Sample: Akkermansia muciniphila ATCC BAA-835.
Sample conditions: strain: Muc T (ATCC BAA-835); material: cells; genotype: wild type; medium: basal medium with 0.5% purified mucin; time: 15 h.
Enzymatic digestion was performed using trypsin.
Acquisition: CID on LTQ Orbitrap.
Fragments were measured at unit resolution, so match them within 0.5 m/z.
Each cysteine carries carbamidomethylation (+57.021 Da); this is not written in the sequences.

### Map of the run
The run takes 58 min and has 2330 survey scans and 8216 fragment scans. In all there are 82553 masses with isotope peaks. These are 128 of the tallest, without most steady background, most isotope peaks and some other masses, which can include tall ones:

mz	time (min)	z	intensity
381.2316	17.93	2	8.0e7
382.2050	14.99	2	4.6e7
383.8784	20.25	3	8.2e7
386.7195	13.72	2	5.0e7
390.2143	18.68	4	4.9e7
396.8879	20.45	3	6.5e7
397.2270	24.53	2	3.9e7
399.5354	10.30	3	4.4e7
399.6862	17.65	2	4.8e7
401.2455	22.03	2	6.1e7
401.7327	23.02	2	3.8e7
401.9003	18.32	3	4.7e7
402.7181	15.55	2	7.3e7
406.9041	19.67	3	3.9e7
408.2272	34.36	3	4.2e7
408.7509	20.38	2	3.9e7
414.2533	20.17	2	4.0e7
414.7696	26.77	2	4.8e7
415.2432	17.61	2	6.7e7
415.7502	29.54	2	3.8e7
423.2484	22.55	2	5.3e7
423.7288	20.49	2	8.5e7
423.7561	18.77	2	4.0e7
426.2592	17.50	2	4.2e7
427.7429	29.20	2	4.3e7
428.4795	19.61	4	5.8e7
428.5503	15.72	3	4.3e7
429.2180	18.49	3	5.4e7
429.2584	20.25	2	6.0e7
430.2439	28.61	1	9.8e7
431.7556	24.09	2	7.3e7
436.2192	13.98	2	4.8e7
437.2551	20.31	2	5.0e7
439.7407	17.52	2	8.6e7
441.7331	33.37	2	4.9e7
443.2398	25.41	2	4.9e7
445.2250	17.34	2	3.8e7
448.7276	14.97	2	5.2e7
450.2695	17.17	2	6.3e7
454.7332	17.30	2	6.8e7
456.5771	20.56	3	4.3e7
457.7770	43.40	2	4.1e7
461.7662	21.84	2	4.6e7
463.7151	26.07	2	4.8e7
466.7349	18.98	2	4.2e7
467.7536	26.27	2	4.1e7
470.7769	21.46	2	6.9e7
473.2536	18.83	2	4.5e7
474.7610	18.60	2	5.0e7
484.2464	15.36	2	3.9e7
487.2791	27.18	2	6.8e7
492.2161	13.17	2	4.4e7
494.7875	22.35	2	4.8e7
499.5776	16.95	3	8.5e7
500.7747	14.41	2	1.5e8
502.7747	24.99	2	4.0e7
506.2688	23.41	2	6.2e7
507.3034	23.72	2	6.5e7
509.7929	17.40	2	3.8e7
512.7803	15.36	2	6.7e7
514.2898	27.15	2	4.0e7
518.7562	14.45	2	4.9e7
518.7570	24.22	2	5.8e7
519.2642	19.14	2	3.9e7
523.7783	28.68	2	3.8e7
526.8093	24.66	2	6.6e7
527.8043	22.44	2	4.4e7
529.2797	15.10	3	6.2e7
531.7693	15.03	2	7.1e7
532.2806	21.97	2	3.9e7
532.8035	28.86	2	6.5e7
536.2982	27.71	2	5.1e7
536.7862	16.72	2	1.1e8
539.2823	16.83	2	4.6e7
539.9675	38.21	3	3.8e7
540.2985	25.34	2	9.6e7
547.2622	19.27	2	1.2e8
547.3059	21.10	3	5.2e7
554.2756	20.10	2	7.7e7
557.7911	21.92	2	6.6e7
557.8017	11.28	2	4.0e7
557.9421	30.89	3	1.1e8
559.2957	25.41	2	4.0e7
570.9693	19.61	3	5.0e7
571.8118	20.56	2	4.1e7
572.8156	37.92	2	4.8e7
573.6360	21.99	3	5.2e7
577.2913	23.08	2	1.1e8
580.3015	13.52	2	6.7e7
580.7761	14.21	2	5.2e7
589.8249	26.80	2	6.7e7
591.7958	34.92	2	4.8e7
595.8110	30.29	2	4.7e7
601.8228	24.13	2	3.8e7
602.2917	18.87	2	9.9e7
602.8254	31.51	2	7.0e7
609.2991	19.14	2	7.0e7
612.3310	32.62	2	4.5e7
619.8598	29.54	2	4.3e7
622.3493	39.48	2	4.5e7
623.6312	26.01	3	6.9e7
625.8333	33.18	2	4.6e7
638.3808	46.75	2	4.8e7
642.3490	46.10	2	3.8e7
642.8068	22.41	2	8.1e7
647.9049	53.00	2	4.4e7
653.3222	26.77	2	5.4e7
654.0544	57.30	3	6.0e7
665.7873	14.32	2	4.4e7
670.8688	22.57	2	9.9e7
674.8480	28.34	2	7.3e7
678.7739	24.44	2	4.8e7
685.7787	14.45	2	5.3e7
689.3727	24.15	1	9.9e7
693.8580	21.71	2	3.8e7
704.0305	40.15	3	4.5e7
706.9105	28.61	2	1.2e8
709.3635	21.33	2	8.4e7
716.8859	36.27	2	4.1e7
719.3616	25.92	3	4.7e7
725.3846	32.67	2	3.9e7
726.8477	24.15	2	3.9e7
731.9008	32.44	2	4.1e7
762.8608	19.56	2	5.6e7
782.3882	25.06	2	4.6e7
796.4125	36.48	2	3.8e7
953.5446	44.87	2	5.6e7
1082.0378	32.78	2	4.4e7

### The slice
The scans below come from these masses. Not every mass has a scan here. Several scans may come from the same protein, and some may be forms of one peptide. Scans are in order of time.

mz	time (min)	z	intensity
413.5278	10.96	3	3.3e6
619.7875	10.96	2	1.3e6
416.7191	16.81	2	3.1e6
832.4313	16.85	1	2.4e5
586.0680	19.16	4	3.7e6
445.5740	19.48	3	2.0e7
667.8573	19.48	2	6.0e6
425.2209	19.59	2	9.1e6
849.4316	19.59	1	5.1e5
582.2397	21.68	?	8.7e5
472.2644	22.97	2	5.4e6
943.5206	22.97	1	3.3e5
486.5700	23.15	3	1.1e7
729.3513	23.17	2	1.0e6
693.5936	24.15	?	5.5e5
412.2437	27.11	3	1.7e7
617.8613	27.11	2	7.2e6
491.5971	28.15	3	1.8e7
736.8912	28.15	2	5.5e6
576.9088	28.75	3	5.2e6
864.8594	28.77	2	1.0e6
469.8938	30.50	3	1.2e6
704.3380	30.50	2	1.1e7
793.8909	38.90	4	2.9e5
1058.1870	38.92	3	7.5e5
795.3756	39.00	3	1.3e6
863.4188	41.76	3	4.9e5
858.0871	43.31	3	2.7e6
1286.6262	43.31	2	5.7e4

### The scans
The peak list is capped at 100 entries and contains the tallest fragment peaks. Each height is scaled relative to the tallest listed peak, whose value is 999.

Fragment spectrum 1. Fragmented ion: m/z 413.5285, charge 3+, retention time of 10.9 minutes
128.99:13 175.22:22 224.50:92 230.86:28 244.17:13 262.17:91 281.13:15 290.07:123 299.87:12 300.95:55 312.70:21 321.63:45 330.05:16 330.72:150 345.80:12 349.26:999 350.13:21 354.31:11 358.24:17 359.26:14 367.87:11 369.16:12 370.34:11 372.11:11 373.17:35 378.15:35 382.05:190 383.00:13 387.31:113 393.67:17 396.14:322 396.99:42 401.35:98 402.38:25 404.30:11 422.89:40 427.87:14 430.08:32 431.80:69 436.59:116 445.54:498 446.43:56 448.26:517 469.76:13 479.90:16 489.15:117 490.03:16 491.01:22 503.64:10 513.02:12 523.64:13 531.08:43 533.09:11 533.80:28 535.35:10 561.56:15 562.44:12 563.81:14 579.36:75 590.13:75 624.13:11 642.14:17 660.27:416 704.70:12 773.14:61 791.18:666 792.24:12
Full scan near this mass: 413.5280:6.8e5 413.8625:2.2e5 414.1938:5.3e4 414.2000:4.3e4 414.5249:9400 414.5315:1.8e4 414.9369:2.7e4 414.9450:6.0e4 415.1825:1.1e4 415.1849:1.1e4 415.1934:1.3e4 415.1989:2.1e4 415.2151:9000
Interpreted peaks:
262.17,y2+
349.26,y3+
448.26,y4+
224.50,y4++
579.36,y5+
290.07,y5++
533.80,y9++
300.95,b3+
531.08,b5+
660.27,b6+
330.72,b6++
791.18,b7+
396.14,b7++
445.54,b8++
489.15,b9++
321.63,b6-H2O++
387.31,b7-H2O++
436.59,b8-H2O++
350.13,y3+ M+1
792.24,b7+ M+1
Interpretation: DGKTEEMVSSR
Posterior probability: 99%
From: beta-galactosidase (Amuc_0824, B2UQC2)

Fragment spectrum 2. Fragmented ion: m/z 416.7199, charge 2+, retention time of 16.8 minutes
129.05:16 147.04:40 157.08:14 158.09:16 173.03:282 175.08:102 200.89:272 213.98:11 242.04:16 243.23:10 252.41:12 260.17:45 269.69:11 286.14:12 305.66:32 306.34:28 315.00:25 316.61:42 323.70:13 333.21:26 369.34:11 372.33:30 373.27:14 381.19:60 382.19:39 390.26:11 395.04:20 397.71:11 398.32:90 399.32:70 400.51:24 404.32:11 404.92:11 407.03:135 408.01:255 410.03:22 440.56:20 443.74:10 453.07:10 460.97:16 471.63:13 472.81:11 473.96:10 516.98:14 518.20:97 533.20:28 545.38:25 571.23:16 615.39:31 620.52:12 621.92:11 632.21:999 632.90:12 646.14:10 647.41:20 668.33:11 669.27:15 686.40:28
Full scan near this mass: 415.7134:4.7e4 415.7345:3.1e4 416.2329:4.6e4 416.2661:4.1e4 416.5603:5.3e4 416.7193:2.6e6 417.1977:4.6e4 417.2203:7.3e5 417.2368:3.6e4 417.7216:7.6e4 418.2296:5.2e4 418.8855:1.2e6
Interpreted peaks:
147.04,y1+
333.21,y2+
518.20,y4+
632.21,y5+
316.61,y5++
200.89,b2+
686.40,b6+
173.03,a2+
Interpretation: SLNGQWK
Posterior probability: 99%
From: beta-galactosidase (Amuc_0824, B2UQC2)

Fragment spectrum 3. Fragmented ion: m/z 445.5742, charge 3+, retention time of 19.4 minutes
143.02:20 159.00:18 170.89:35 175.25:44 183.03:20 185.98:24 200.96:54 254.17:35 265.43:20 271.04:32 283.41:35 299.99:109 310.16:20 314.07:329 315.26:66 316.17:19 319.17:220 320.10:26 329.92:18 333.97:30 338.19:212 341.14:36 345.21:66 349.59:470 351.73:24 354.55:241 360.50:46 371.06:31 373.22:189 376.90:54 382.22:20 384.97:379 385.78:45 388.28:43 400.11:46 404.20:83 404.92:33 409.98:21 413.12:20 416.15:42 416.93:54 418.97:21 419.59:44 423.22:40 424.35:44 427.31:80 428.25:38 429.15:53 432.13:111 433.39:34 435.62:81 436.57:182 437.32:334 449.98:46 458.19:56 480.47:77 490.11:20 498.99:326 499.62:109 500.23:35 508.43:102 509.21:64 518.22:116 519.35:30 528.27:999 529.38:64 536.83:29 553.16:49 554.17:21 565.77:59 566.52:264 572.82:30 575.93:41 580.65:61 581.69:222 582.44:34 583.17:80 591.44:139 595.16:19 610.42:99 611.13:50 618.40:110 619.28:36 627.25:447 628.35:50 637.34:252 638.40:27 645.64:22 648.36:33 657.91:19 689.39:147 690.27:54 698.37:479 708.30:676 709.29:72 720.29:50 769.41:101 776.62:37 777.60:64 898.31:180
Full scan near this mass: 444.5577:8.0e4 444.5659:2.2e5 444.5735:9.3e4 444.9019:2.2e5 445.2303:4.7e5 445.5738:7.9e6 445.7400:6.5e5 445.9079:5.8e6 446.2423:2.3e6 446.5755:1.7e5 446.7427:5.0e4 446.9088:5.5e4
Interpreted peaks:
175.25,y1+
338.19,y2+
437.32,y3+
637.34,y5+
319.17,y5++
708.30,y6+
354.55,y6++
404.20,y7++
429.15,b4+
528.27,b5+
627.25,b6+
314.07,b6++
698.37,b7+
349.59,b7++
769.41,b8+
384.97,b8++
898.31,b9+
498.99,b10++
566.52,y4+ or y10-H2O++
529.38,b5+ M+1
628.35,b6+ M+1
638.40,y5+ M+1
709.29,y6+ M+1
Interpretation: KGENVVAAEVYR
Posterior probability: 99%
From: beta-galactosidase (Amuc_0824, B2UQC2)

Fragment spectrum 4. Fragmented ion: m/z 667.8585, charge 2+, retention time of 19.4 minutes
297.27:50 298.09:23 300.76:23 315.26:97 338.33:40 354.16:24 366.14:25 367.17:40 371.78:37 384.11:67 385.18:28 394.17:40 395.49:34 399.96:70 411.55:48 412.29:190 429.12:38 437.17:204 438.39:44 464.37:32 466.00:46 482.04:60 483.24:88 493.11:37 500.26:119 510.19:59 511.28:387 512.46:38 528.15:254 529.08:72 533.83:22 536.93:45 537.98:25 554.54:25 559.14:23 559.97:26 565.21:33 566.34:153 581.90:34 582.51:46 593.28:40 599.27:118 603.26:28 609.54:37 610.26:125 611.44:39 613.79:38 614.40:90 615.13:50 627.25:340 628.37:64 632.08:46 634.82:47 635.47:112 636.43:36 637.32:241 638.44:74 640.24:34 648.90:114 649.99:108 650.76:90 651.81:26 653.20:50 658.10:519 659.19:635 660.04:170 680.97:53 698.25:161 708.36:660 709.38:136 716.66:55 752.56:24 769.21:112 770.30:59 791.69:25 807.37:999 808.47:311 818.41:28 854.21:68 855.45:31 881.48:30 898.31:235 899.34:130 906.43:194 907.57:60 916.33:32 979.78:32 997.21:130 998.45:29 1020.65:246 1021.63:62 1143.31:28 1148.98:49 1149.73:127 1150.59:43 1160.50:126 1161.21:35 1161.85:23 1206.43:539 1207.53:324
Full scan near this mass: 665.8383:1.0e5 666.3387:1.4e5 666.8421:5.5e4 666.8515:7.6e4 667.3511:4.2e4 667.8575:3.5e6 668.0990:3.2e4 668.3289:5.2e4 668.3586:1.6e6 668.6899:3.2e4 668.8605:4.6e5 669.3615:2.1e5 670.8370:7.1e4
The same neutral mass as scan 3, in a different charge state and at about the same time. The peaks in common include scan 3's b5+, b6+, b7+, b8+, b9+, y3+, y5+ and y6+.
Interpreted peaks:
437.17,y3+
566.34,y4+
637.32,y5+
708.36,y6+
807.37,y7+
906.43,y8+
1020.65,y9+
1149.73,y10+
1206.43,y11+
315.26,b3+
429.12,b4+
528.15,b5+
627.25,b6+
698.25,b7+
769.21,b8+
898.31,b9+
997.21,b10+
1160.50,b11+
412.29,b4-NH3+
510.19,b5-H2O+
610.26,b6-NH3+
500.26,a5+
599.27,a6+
659.19,p-H2O++
529.08,b5+ M+1
611.44,b6-NH3+ M+1
628.37,b6+ M+1
638.44,y5+ M+1
709.38,y6+ M+1
770.30,b8+ M+1
808.47,y7+ M+1
899.34,b9+ M+1
907.57,y8+ M+1
1021.63,y9+ M+1
1150.59,y10+ M+1
1207.53,y11+ M+1
Interpretation: KGENVVAAEVYR
Posterior probability: 99%
From: beta-galactosidase (Amuc_0824, B2UQC2)

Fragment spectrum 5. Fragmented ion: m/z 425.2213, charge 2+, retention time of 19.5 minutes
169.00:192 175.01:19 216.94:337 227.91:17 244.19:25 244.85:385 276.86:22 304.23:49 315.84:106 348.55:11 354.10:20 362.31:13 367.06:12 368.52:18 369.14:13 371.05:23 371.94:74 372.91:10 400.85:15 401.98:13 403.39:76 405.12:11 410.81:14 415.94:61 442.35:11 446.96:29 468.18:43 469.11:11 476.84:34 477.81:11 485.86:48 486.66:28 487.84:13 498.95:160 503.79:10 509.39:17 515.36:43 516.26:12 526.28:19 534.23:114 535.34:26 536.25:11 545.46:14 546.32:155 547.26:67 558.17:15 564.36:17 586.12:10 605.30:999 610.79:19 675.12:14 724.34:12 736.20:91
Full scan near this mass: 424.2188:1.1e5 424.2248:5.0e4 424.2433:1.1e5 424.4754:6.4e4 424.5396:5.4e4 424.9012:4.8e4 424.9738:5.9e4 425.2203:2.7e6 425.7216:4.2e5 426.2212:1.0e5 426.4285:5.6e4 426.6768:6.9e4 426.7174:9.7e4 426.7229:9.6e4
Interpreted peaks:
304.23,y2+
403.39,y3+
534.23,y4+
605.30,y5+
736.20,y6+
244.85,b2+
315.84,b3+
546.32,b5+
216.94,a2+
535.34,y4+ M+1
547.26,b5+ M+1
Interpretation: IMAMVER
Posterior probability: 99%
From: beta-galactosidase (Amuc_0824, B2UQC2)

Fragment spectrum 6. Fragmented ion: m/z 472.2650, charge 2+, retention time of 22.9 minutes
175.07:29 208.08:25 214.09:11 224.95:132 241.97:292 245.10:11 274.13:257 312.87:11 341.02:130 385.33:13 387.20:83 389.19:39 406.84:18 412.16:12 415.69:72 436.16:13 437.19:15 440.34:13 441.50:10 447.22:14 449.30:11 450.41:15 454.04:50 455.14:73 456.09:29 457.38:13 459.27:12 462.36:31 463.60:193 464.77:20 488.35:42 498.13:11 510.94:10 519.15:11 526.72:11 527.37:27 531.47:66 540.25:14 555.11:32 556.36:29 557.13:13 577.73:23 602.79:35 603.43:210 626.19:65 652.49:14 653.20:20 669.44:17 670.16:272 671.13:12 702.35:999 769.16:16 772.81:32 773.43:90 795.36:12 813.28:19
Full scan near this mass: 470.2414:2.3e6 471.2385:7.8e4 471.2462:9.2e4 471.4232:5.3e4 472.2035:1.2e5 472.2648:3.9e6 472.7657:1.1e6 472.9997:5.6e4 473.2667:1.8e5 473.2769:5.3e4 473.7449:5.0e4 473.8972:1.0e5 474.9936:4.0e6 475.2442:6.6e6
Interpreted peaks:
175.07,y1+
274.13,y2+
389.19,y3+
488.35,y4+
603.43,y5+
702.35,y6+
415.69,y7++
241.97,b2+
341.02,b3+
555.11,b5+
670.16,b6+
224.95,b2-NH3+
653.20,b6-NH3+
671.13,b6+ M+1
Interpretation: LQVDVDVR
Posterior probability: 99%
From: beta-galactosidase (Amuc_0824, B2UQC2)

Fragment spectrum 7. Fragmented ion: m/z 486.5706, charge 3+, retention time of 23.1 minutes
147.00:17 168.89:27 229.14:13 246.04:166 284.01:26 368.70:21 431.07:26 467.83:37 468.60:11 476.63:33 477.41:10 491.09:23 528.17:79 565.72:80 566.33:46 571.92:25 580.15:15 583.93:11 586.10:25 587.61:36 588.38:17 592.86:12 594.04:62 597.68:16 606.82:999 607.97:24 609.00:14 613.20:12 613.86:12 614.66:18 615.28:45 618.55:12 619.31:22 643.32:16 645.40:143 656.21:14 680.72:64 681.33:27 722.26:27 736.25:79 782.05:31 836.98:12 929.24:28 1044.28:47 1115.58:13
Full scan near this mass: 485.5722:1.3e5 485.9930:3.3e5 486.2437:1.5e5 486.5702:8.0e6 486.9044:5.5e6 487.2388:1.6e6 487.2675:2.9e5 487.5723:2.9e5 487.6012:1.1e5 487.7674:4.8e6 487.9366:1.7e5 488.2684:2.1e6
Interpreted peaks:
147.00,y1+
246.04,y2+
736.25,y6+
368.70,y6++
587.61,y9++
645.40,y10++
680.72,y11++
168.89,b2+
284.01,b3+
431.07,b4+
594.04,b5+
722.26,b6+
467.83,b8++
606.82,b10++
Interpretation: PADFYKPDYDVK
Posterior probability: 99%
From: beta-galactosidase (Amuc_0824, B2UQC2)

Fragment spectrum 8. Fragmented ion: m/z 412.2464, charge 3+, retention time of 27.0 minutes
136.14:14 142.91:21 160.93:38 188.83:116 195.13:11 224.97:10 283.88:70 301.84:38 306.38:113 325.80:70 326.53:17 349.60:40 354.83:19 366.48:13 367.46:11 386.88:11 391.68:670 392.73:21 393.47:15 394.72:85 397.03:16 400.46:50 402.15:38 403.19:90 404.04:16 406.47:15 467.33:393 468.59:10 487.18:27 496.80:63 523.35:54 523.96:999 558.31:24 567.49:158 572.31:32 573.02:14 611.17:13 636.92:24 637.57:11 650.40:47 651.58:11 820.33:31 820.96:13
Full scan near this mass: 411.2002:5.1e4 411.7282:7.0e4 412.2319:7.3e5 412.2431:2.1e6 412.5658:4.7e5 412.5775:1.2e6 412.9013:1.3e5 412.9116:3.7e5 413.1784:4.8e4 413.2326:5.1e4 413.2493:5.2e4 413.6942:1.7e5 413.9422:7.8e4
Interpreted peaks:
487.18,y4+
650.40,y5+
325.80,y5++
820.33,y7+
467.33,y8++
523.96,y9++
349.60,y9+++
567.49,y10++
188.83,b2+
558.31,y10-H2O++
160.93,a2+
651.58,y5+ M+1
Interpretation: TSLLGIYSKPR
Posterior probability: 99%
From: beta-galactosidase (Amuc_0824, B2UQC2)

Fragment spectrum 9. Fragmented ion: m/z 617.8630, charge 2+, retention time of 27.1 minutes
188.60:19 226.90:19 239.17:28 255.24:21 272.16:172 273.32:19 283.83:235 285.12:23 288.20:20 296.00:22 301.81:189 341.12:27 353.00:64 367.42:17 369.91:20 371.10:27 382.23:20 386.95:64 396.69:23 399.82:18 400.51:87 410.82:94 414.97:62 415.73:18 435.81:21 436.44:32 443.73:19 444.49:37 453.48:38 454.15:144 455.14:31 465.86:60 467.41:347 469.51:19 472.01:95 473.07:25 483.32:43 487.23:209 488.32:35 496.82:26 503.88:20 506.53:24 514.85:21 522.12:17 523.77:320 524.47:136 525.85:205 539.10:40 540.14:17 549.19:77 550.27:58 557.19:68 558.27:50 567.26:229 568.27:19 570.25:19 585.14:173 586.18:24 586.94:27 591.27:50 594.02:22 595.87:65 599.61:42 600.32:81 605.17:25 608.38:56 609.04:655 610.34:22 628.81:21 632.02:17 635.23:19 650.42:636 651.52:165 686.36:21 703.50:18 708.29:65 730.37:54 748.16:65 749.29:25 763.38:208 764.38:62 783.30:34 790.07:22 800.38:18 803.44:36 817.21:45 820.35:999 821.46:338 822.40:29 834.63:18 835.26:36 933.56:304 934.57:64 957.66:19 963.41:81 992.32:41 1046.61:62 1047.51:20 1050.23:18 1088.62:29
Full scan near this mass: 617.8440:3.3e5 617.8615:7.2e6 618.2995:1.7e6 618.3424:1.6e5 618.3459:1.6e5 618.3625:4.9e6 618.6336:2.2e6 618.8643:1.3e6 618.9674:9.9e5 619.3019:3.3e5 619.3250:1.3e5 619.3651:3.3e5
Same neutral mass as scan 8, in a different charge state and at about the same time. The peaks in common include that scan's y4+, y5+, y7+, y8++ and y9++.
Interpreted peaks:
272.16,y2+
487.23,y4+
650.42,y5+
763.38,y6+
820.35,y7+
410.82,y7++
933.56,y8+
467.41,y8++
1046.61,y9+
523.77,y9++
472.01,b5+
585.14,b6+
835.26,b8+
963.41,b9+
803.44,y7-NH3+
454.15,b5-H2O+
730.37,b7-H2O+
567.26,b6-H2O+ or y10++
609.04,p-H2O++
455.14,b5-H2O+ M+1
473.07,b5+ M+1
488.32,y4+ M+1
586.18,b6+ M+1
651.52,y5+ M+1
764.38,y6+ M+1
821.46,y7+ M+1
934.57,y8+ M+1
1047.51,y9+ M+1
Interpretation: TSLLGIYSKPR
Posterior probability: 99%
From: beta-galactosidase (Amuc_0824, B2UQC2)

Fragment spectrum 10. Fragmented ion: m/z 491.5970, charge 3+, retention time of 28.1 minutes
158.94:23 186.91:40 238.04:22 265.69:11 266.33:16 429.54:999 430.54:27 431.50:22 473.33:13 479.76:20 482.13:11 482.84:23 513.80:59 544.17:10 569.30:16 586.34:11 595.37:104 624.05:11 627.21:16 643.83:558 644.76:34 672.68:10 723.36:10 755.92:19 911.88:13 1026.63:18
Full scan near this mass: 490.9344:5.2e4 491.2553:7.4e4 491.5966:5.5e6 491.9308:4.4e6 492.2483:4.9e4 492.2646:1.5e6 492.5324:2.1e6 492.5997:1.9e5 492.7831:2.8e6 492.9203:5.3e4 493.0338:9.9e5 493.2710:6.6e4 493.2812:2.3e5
Interpreted peaks:
513.80,y4+
911.88,y8+
595.37,y10++
643.83,y11++
429.54,b4-H2O+
430.54,b4-H2O+ M+1
Interpretation: DAPYDGVLEKPLR
Posterior probability: 99%
From: beta-galactosidase (Amuc_0824, B2UQC2)

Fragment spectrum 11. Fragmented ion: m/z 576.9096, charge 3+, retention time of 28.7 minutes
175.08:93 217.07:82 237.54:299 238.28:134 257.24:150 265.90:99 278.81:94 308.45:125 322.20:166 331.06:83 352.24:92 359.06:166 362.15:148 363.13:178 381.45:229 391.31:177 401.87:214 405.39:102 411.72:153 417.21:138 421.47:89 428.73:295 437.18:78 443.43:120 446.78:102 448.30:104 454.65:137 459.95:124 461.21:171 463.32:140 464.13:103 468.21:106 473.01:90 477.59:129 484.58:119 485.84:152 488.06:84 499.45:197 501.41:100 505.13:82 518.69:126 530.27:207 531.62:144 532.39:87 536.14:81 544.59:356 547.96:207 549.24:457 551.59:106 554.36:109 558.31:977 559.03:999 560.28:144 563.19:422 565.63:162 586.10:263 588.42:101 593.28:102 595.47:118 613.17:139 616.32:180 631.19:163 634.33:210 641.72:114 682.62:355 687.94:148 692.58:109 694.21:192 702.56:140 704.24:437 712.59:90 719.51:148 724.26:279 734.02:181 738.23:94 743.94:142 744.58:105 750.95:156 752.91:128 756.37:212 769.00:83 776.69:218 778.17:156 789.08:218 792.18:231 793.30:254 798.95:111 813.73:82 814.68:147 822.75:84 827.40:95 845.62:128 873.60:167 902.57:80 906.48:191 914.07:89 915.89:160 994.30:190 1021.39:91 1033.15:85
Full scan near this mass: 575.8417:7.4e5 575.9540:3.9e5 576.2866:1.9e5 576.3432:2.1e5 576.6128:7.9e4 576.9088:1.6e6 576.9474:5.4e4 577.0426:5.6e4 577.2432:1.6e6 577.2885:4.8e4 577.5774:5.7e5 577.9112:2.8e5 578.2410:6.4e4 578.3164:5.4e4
Interpreted peaks:
175.08,y1+
322.20,y2+
752.91,y12++
468.21,b5+
437.18,b8++
704.24,b12++
631.19,b6+ or y9++
Interpretation: HSDGAYLECQDMFR
Posterior probability: 90%
From: beta-galactosidase (Amuc_0824, B2UQC2)

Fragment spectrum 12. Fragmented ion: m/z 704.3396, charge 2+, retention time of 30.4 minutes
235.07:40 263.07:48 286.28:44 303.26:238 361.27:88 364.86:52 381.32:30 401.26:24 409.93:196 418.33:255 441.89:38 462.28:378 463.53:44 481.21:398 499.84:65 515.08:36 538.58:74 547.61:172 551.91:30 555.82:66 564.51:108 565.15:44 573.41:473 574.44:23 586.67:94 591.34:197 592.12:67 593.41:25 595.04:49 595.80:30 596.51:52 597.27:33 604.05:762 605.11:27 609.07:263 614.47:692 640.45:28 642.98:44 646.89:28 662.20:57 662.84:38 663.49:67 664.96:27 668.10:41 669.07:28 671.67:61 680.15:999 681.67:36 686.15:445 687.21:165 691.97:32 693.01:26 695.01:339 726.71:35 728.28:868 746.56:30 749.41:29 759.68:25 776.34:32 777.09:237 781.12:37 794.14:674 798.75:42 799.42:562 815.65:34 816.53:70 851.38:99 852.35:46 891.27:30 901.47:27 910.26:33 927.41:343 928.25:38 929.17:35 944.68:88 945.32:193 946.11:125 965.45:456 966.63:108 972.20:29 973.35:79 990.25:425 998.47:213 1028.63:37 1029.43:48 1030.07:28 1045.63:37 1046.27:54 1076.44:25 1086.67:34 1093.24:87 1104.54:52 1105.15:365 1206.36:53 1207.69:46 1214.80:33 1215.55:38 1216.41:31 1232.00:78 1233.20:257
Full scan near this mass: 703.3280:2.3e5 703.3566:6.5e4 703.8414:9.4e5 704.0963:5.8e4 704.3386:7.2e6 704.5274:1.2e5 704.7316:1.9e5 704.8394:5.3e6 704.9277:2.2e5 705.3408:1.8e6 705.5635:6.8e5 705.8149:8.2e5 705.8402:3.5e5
Interpreted peaks:
303.26,y2+
418.33,y3+
614.47,y5+
728.28,y6+
799.42,y7+
927.41,y8+
998.47,y9+
573.41,y10++
263.07,b2+
409.93,b3+
481.21,b4+
609.07,b5+
680.15,b6+
794.14,b7+
891.27,b8+
990.25,b9+
591.34,b5-H2O+
662.20,b6-H2O+
776.34,b7-H2O+
777.09,b7-NH3+
973.35,b9-NH3+
1215.55,b11-H2O+
235.07,a2+
695.01,p-H2O++
928.25,y8+ M+1
Interpretation: DFFAQANPVDQR
Posterior probability: 99%
From: beta-galactosidase (Amuc_0824, B2UQC2)

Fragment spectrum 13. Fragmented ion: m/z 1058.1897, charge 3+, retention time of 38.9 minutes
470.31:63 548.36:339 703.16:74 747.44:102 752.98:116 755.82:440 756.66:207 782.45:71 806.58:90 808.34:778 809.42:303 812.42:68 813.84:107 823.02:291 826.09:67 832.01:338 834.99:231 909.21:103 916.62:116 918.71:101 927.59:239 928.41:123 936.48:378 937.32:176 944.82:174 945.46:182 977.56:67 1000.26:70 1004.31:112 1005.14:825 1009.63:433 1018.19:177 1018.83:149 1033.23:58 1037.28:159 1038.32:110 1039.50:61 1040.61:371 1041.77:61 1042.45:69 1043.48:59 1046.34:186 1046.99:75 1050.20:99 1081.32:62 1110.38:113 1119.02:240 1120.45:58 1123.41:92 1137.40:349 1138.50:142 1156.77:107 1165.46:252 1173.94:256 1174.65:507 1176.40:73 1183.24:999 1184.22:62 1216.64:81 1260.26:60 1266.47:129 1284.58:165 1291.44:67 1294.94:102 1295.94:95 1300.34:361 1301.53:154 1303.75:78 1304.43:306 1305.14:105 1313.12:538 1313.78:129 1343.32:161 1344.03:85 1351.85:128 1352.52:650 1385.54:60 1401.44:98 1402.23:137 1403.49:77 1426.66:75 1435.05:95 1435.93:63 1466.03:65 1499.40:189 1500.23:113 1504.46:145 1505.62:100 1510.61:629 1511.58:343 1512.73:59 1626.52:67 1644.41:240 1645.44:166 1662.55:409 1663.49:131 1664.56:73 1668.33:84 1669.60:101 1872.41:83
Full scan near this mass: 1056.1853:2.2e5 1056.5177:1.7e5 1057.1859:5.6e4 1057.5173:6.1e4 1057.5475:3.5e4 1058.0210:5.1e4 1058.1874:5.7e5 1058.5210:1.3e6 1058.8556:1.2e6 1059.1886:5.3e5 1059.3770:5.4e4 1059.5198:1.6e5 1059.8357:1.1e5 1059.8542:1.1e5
Interpreted peaks:
548.36,y4+
808.34,y6+
936.48,y7+
1137.40,y9+
1300.34,y10+
1510.61,y12+
755.82,y12++
806.58,y13++
834.99,y14++
916.62,y15++
944.82,y16++
1123.41,y19++
1216.64,y20++
1260.26,y21++
1303.75,y22++
1352.52,y23++
1401.44,y24++
1466.03,y25++
977.56,y25+++
470.31,b4+
927.59,b8+
1284.58,b11+
1504.46,b13+
752.98,b13++
1662.55,b15+
832.01,b15++
1018.83,b18++
1119.02,b20++
1183.24,b21++
1313.12,b23++
1435.05,b25++
1120.45,y9-NH3+
1266.47,b11-H2O+
823.02,b15-H2O++
1173.94,b21-H2O++
809.42,y6+ M+1
928.41,b8+ M+1
937.32,y7+ M+1
1301.53,y10+ M+1
1505.62,b13+ M+1
1511.58,y12+ M+1
1663.49,b15+ M+1
Interpretation: EIKVPSSWQTQGYGTPIYSNQPYPFER
Posterior probability: 99%
From: beta-galactosidase (Amuc_0824, B2UQC2)

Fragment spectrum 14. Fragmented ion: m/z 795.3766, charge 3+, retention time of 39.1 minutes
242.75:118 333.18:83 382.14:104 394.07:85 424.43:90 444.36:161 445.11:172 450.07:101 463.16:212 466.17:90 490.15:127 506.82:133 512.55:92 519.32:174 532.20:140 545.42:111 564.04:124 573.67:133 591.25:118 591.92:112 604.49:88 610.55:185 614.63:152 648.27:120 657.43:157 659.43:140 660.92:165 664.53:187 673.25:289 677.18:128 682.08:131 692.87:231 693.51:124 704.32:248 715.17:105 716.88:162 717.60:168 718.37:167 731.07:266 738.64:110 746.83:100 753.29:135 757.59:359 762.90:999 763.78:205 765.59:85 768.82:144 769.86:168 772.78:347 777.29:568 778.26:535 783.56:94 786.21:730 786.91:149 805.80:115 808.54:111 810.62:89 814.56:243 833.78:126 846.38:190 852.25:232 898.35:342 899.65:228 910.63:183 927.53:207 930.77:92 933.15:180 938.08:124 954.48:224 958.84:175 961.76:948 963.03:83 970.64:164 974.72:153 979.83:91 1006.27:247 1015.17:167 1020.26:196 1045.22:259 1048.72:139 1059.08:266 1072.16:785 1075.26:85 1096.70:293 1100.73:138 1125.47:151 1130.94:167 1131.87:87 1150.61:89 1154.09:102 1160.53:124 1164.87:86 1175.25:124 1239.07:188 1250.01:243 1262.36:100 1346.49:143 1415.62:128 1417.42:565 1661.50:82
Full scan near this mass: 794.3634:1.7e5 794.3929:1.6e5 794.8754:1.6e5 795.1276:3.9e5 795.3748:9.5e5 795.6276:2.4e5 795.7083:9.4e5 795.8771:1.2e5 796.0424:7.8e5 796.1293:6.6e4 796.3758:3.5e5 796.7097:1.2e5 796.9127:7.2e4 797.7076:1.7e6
Interpreted peaks:
846.38,y8+
545.42,y10++
573.67,y11++
1346.49,y13+
757.59,y20+++
852.25,b7+
1125.47,b9+
648.27,b11++
769.86,b13++
591.25,b5-NH3+
704.32,b6-NH3+
Interpretation: NHPCVIMWSLGNEAGPGQNFR
Posterior probability: 99%
From: beta-galactosidase (Amuc_0824, B2UQC2)

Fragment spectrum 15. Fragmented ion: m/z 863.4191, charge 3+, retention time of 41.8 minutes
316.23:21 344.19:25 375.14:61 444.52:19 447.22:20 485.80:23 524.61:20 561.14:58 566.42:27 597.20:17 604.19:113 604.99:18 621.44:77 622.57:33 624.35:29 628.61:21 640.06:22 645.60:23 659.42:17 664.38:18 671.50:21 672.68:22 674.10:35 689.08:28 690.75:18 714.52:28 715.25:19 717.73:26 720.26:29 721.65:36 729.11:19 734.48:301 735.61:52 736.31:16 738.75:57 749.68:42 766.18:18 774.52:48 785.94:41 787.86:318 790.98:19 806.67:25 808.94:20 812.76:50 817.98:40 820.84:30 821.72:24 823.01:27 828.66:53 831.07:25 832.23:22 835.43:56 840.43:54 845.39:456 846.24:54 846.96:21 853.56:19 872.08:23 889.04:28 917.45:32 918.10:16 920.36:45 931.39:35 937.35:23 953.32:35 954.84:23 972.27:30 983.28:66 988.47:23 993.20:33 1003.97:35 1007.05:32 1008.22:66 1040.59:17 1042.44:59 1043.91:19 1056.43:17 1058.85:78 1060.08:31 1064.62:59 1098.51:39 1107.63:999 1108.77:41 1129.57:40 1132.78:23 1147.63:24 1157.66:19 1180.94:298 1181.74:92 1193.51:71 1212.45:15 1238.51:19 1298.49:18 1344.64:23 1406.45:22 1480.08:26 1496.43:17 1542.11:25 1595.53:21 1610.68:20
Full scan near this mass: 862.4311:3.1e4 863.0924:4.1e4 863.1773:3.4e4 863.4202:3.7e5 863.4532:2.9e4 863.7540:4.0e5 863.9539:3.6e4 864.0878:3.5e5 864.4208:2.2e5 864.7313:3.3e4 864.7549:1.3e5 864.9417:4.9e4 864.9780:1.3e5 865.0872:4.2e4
Interpreted peaks:
624.35,y6+
1042.44,y10+
1107.63,y21++
1180.94,y22++
375.14,b3+
1129.57,b10+
1064.62,b19++
787.86,y15++ or y22+++
Interpretation: NLFPATEKLDGCTVSM(ox)ALYDAAGK
Posterior probability: 90%
From: beta-galactosidase (Amuc_0824, B2UQC2)

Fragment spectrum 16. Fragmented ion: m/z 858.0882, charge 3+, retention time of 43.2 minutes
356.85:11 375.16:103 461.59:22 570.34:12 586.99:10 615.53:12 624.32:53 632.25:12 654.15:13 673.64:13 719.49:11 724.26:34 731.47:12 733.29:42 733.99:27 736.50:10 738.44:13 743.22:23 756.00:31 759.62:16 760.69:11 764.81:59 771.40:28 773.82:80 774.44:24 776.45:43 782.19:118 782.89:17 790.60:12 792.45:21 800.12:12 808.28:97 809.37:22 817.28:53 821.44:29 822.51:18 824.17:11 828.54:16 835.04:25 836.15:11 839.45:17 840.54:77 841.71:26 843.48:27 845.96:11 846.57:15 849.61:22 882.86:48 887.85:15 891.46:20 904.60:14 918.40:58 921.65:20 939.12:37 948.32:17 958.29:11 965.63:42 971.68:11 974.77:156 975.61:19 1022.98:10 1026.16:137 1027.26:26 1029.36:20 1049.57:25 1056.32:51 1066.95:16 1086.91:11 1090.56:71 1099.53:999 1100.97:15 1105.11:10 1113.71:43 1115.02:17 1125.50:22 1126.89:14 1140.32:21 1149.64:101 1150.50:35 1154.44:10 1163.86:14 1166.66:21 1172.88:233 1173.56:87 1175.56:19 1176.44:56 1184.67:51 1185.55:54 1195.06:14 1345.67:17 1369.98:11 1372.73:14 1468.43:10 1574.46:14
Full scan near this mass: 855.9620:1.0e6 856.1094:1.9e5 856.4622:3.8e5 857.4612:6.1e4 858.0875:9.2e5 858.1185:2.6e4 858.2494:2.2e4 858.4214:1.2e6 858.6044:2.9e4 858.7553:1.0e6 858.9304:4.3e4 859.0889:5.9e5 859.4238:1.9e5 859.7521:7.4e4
Against scan 15, this peptide measures about 15.99 Da lighter. The peaks in common include scan 15's b3+ and y6+. Shifted by that mass, divided by the ion's charge: scan 15's y10+ to 1026.16, y21++ to 1099.53, y22++ to 1172.88.
Interpreted peaks:
624.32,y6+
808.28,y8+
1026.16,y10+
1125.50,y11+
1099.53,y21++
1172.88,y22++
375.16,b3+
724.26,b13++
773.82,b14++
817.28,b15++
882.86,b16++
918.40,b17++
974.77,b18++
1149.64,b21++
891.46,y17-H2O++
1090.56,y21-H2O++
809.37,y8+ M+1
1027.26,y10+ M+1
Interpretation: NLFPATEKLDGCTVSMALYDAAGK
Posterior probability: 99%
From: beta-galactosidase (Amuc_0824, B2UQC2)

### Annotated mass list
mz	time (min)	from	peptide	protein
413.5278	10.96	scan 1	DGKTEEMVSSR	beta-galactosidase (B2UQC2)
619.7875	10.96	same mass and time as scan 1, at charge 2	DGKTEEMVSSR	beta-galactosidase (B2UQC2)
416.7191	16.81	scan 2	SLNGQWK	beta-galactosidase (B2UQC2)
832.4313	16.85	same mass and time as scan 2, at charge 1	SLNGQWK	beta-galactosidase (B2UQC2)
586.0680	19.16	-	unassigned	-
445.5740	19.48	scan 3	KGENVVAAEVYR	beta-galactosidase (B2UQC2)
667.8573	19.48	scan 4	KGENVVAAEVYR	beta-galactosidase (B2UQC2)
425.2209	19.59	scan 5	IMAMVER	beta-galactosidase (B2UQC2)
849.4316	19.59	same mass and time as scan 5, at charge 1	IMAMVER	beta-galactosidase (B2UQC2)
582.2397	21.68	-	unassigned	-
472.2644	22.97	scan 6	LQVDVDVR	beta-galactosidase (B2UQC2)
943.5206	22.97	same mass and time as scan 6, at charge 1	LQVDVDVR	beta-galactosidase (B2UQC2)
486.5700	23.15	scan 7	PADFYKPDYDVK	beta-galactosidase (B2UQC2)
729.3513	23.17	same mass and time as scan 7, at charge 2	PADFYKPDYDVK	beta-galactosidase (B2UQC2)
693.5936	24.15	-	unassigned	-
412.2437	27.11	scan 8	TSLLGIYSKPR	beta-galactosidase (B2UQC2)
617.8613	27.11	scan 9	TSLLGIYSKPR	beta-galactosidase (B2UQC2)
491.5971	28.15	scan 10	DAPYDGVLEKPLR	beta-galactosidase (B2UQC2)
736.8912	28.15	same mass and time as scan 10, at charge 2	DAPYDGVLEKPLR	beta-galactosidase (B2UQC2)
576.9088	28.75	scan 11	HSDGAYLECQDMFR	beta-galactosidase (B2UQC2)
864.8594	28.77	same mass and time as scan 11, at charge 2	HSDGAYLECQDMFR	beta-galactosidase (B2UQC2)
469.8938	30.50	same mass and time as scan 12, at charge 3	DFFAQANPVDQR	beta-galactosidase (B2UQC2)
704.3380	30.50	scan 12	DFFAQANPVDQR	beta-galactosidase (B2UQC2)
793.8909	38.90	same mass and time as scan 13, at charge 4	EIKVPSSWQTQGYGTPIYSNQPYPFER	beta-galactosidase (B2UQC2)
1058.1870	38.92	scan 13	EIKVPSSWQTQGYGTPIYSNQPYPFER	beta-galactosidase (B2UQC2)
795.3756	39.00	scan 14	NHPCVIMWSLGNEAGPGQNFR	beta-galactosidase (B2UQC2)
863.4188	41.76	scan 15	NLFPATEKLDGCTVSM(ox)ALYDAAGK	beta-galactosidase (B2UQC2)
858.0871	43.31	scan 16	NLFPATEKLDGCTVSMALYDAAGK	beta-galactosidase (B2UQC2)
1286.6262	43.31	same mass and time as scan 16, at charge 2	NLFPATEKLDGCTVSMALYDAAGK	beta-galactosidase (B2UQC2)

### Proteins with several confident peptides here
- Scans 1, 2, 3, 4, 5, 6, 7, 8, 9, 10, 11, 12, 13, 14, 15 and 16: 13 peptides of beta-galactosidase (Amuc_0824, B2UQC2). These scans cover residues 79-85, 96-107, 111-137, 218-243, 263-274, 294-325, 334-346, 355-365, 384-394, 506-512 and 515-535 of its 1264 residues.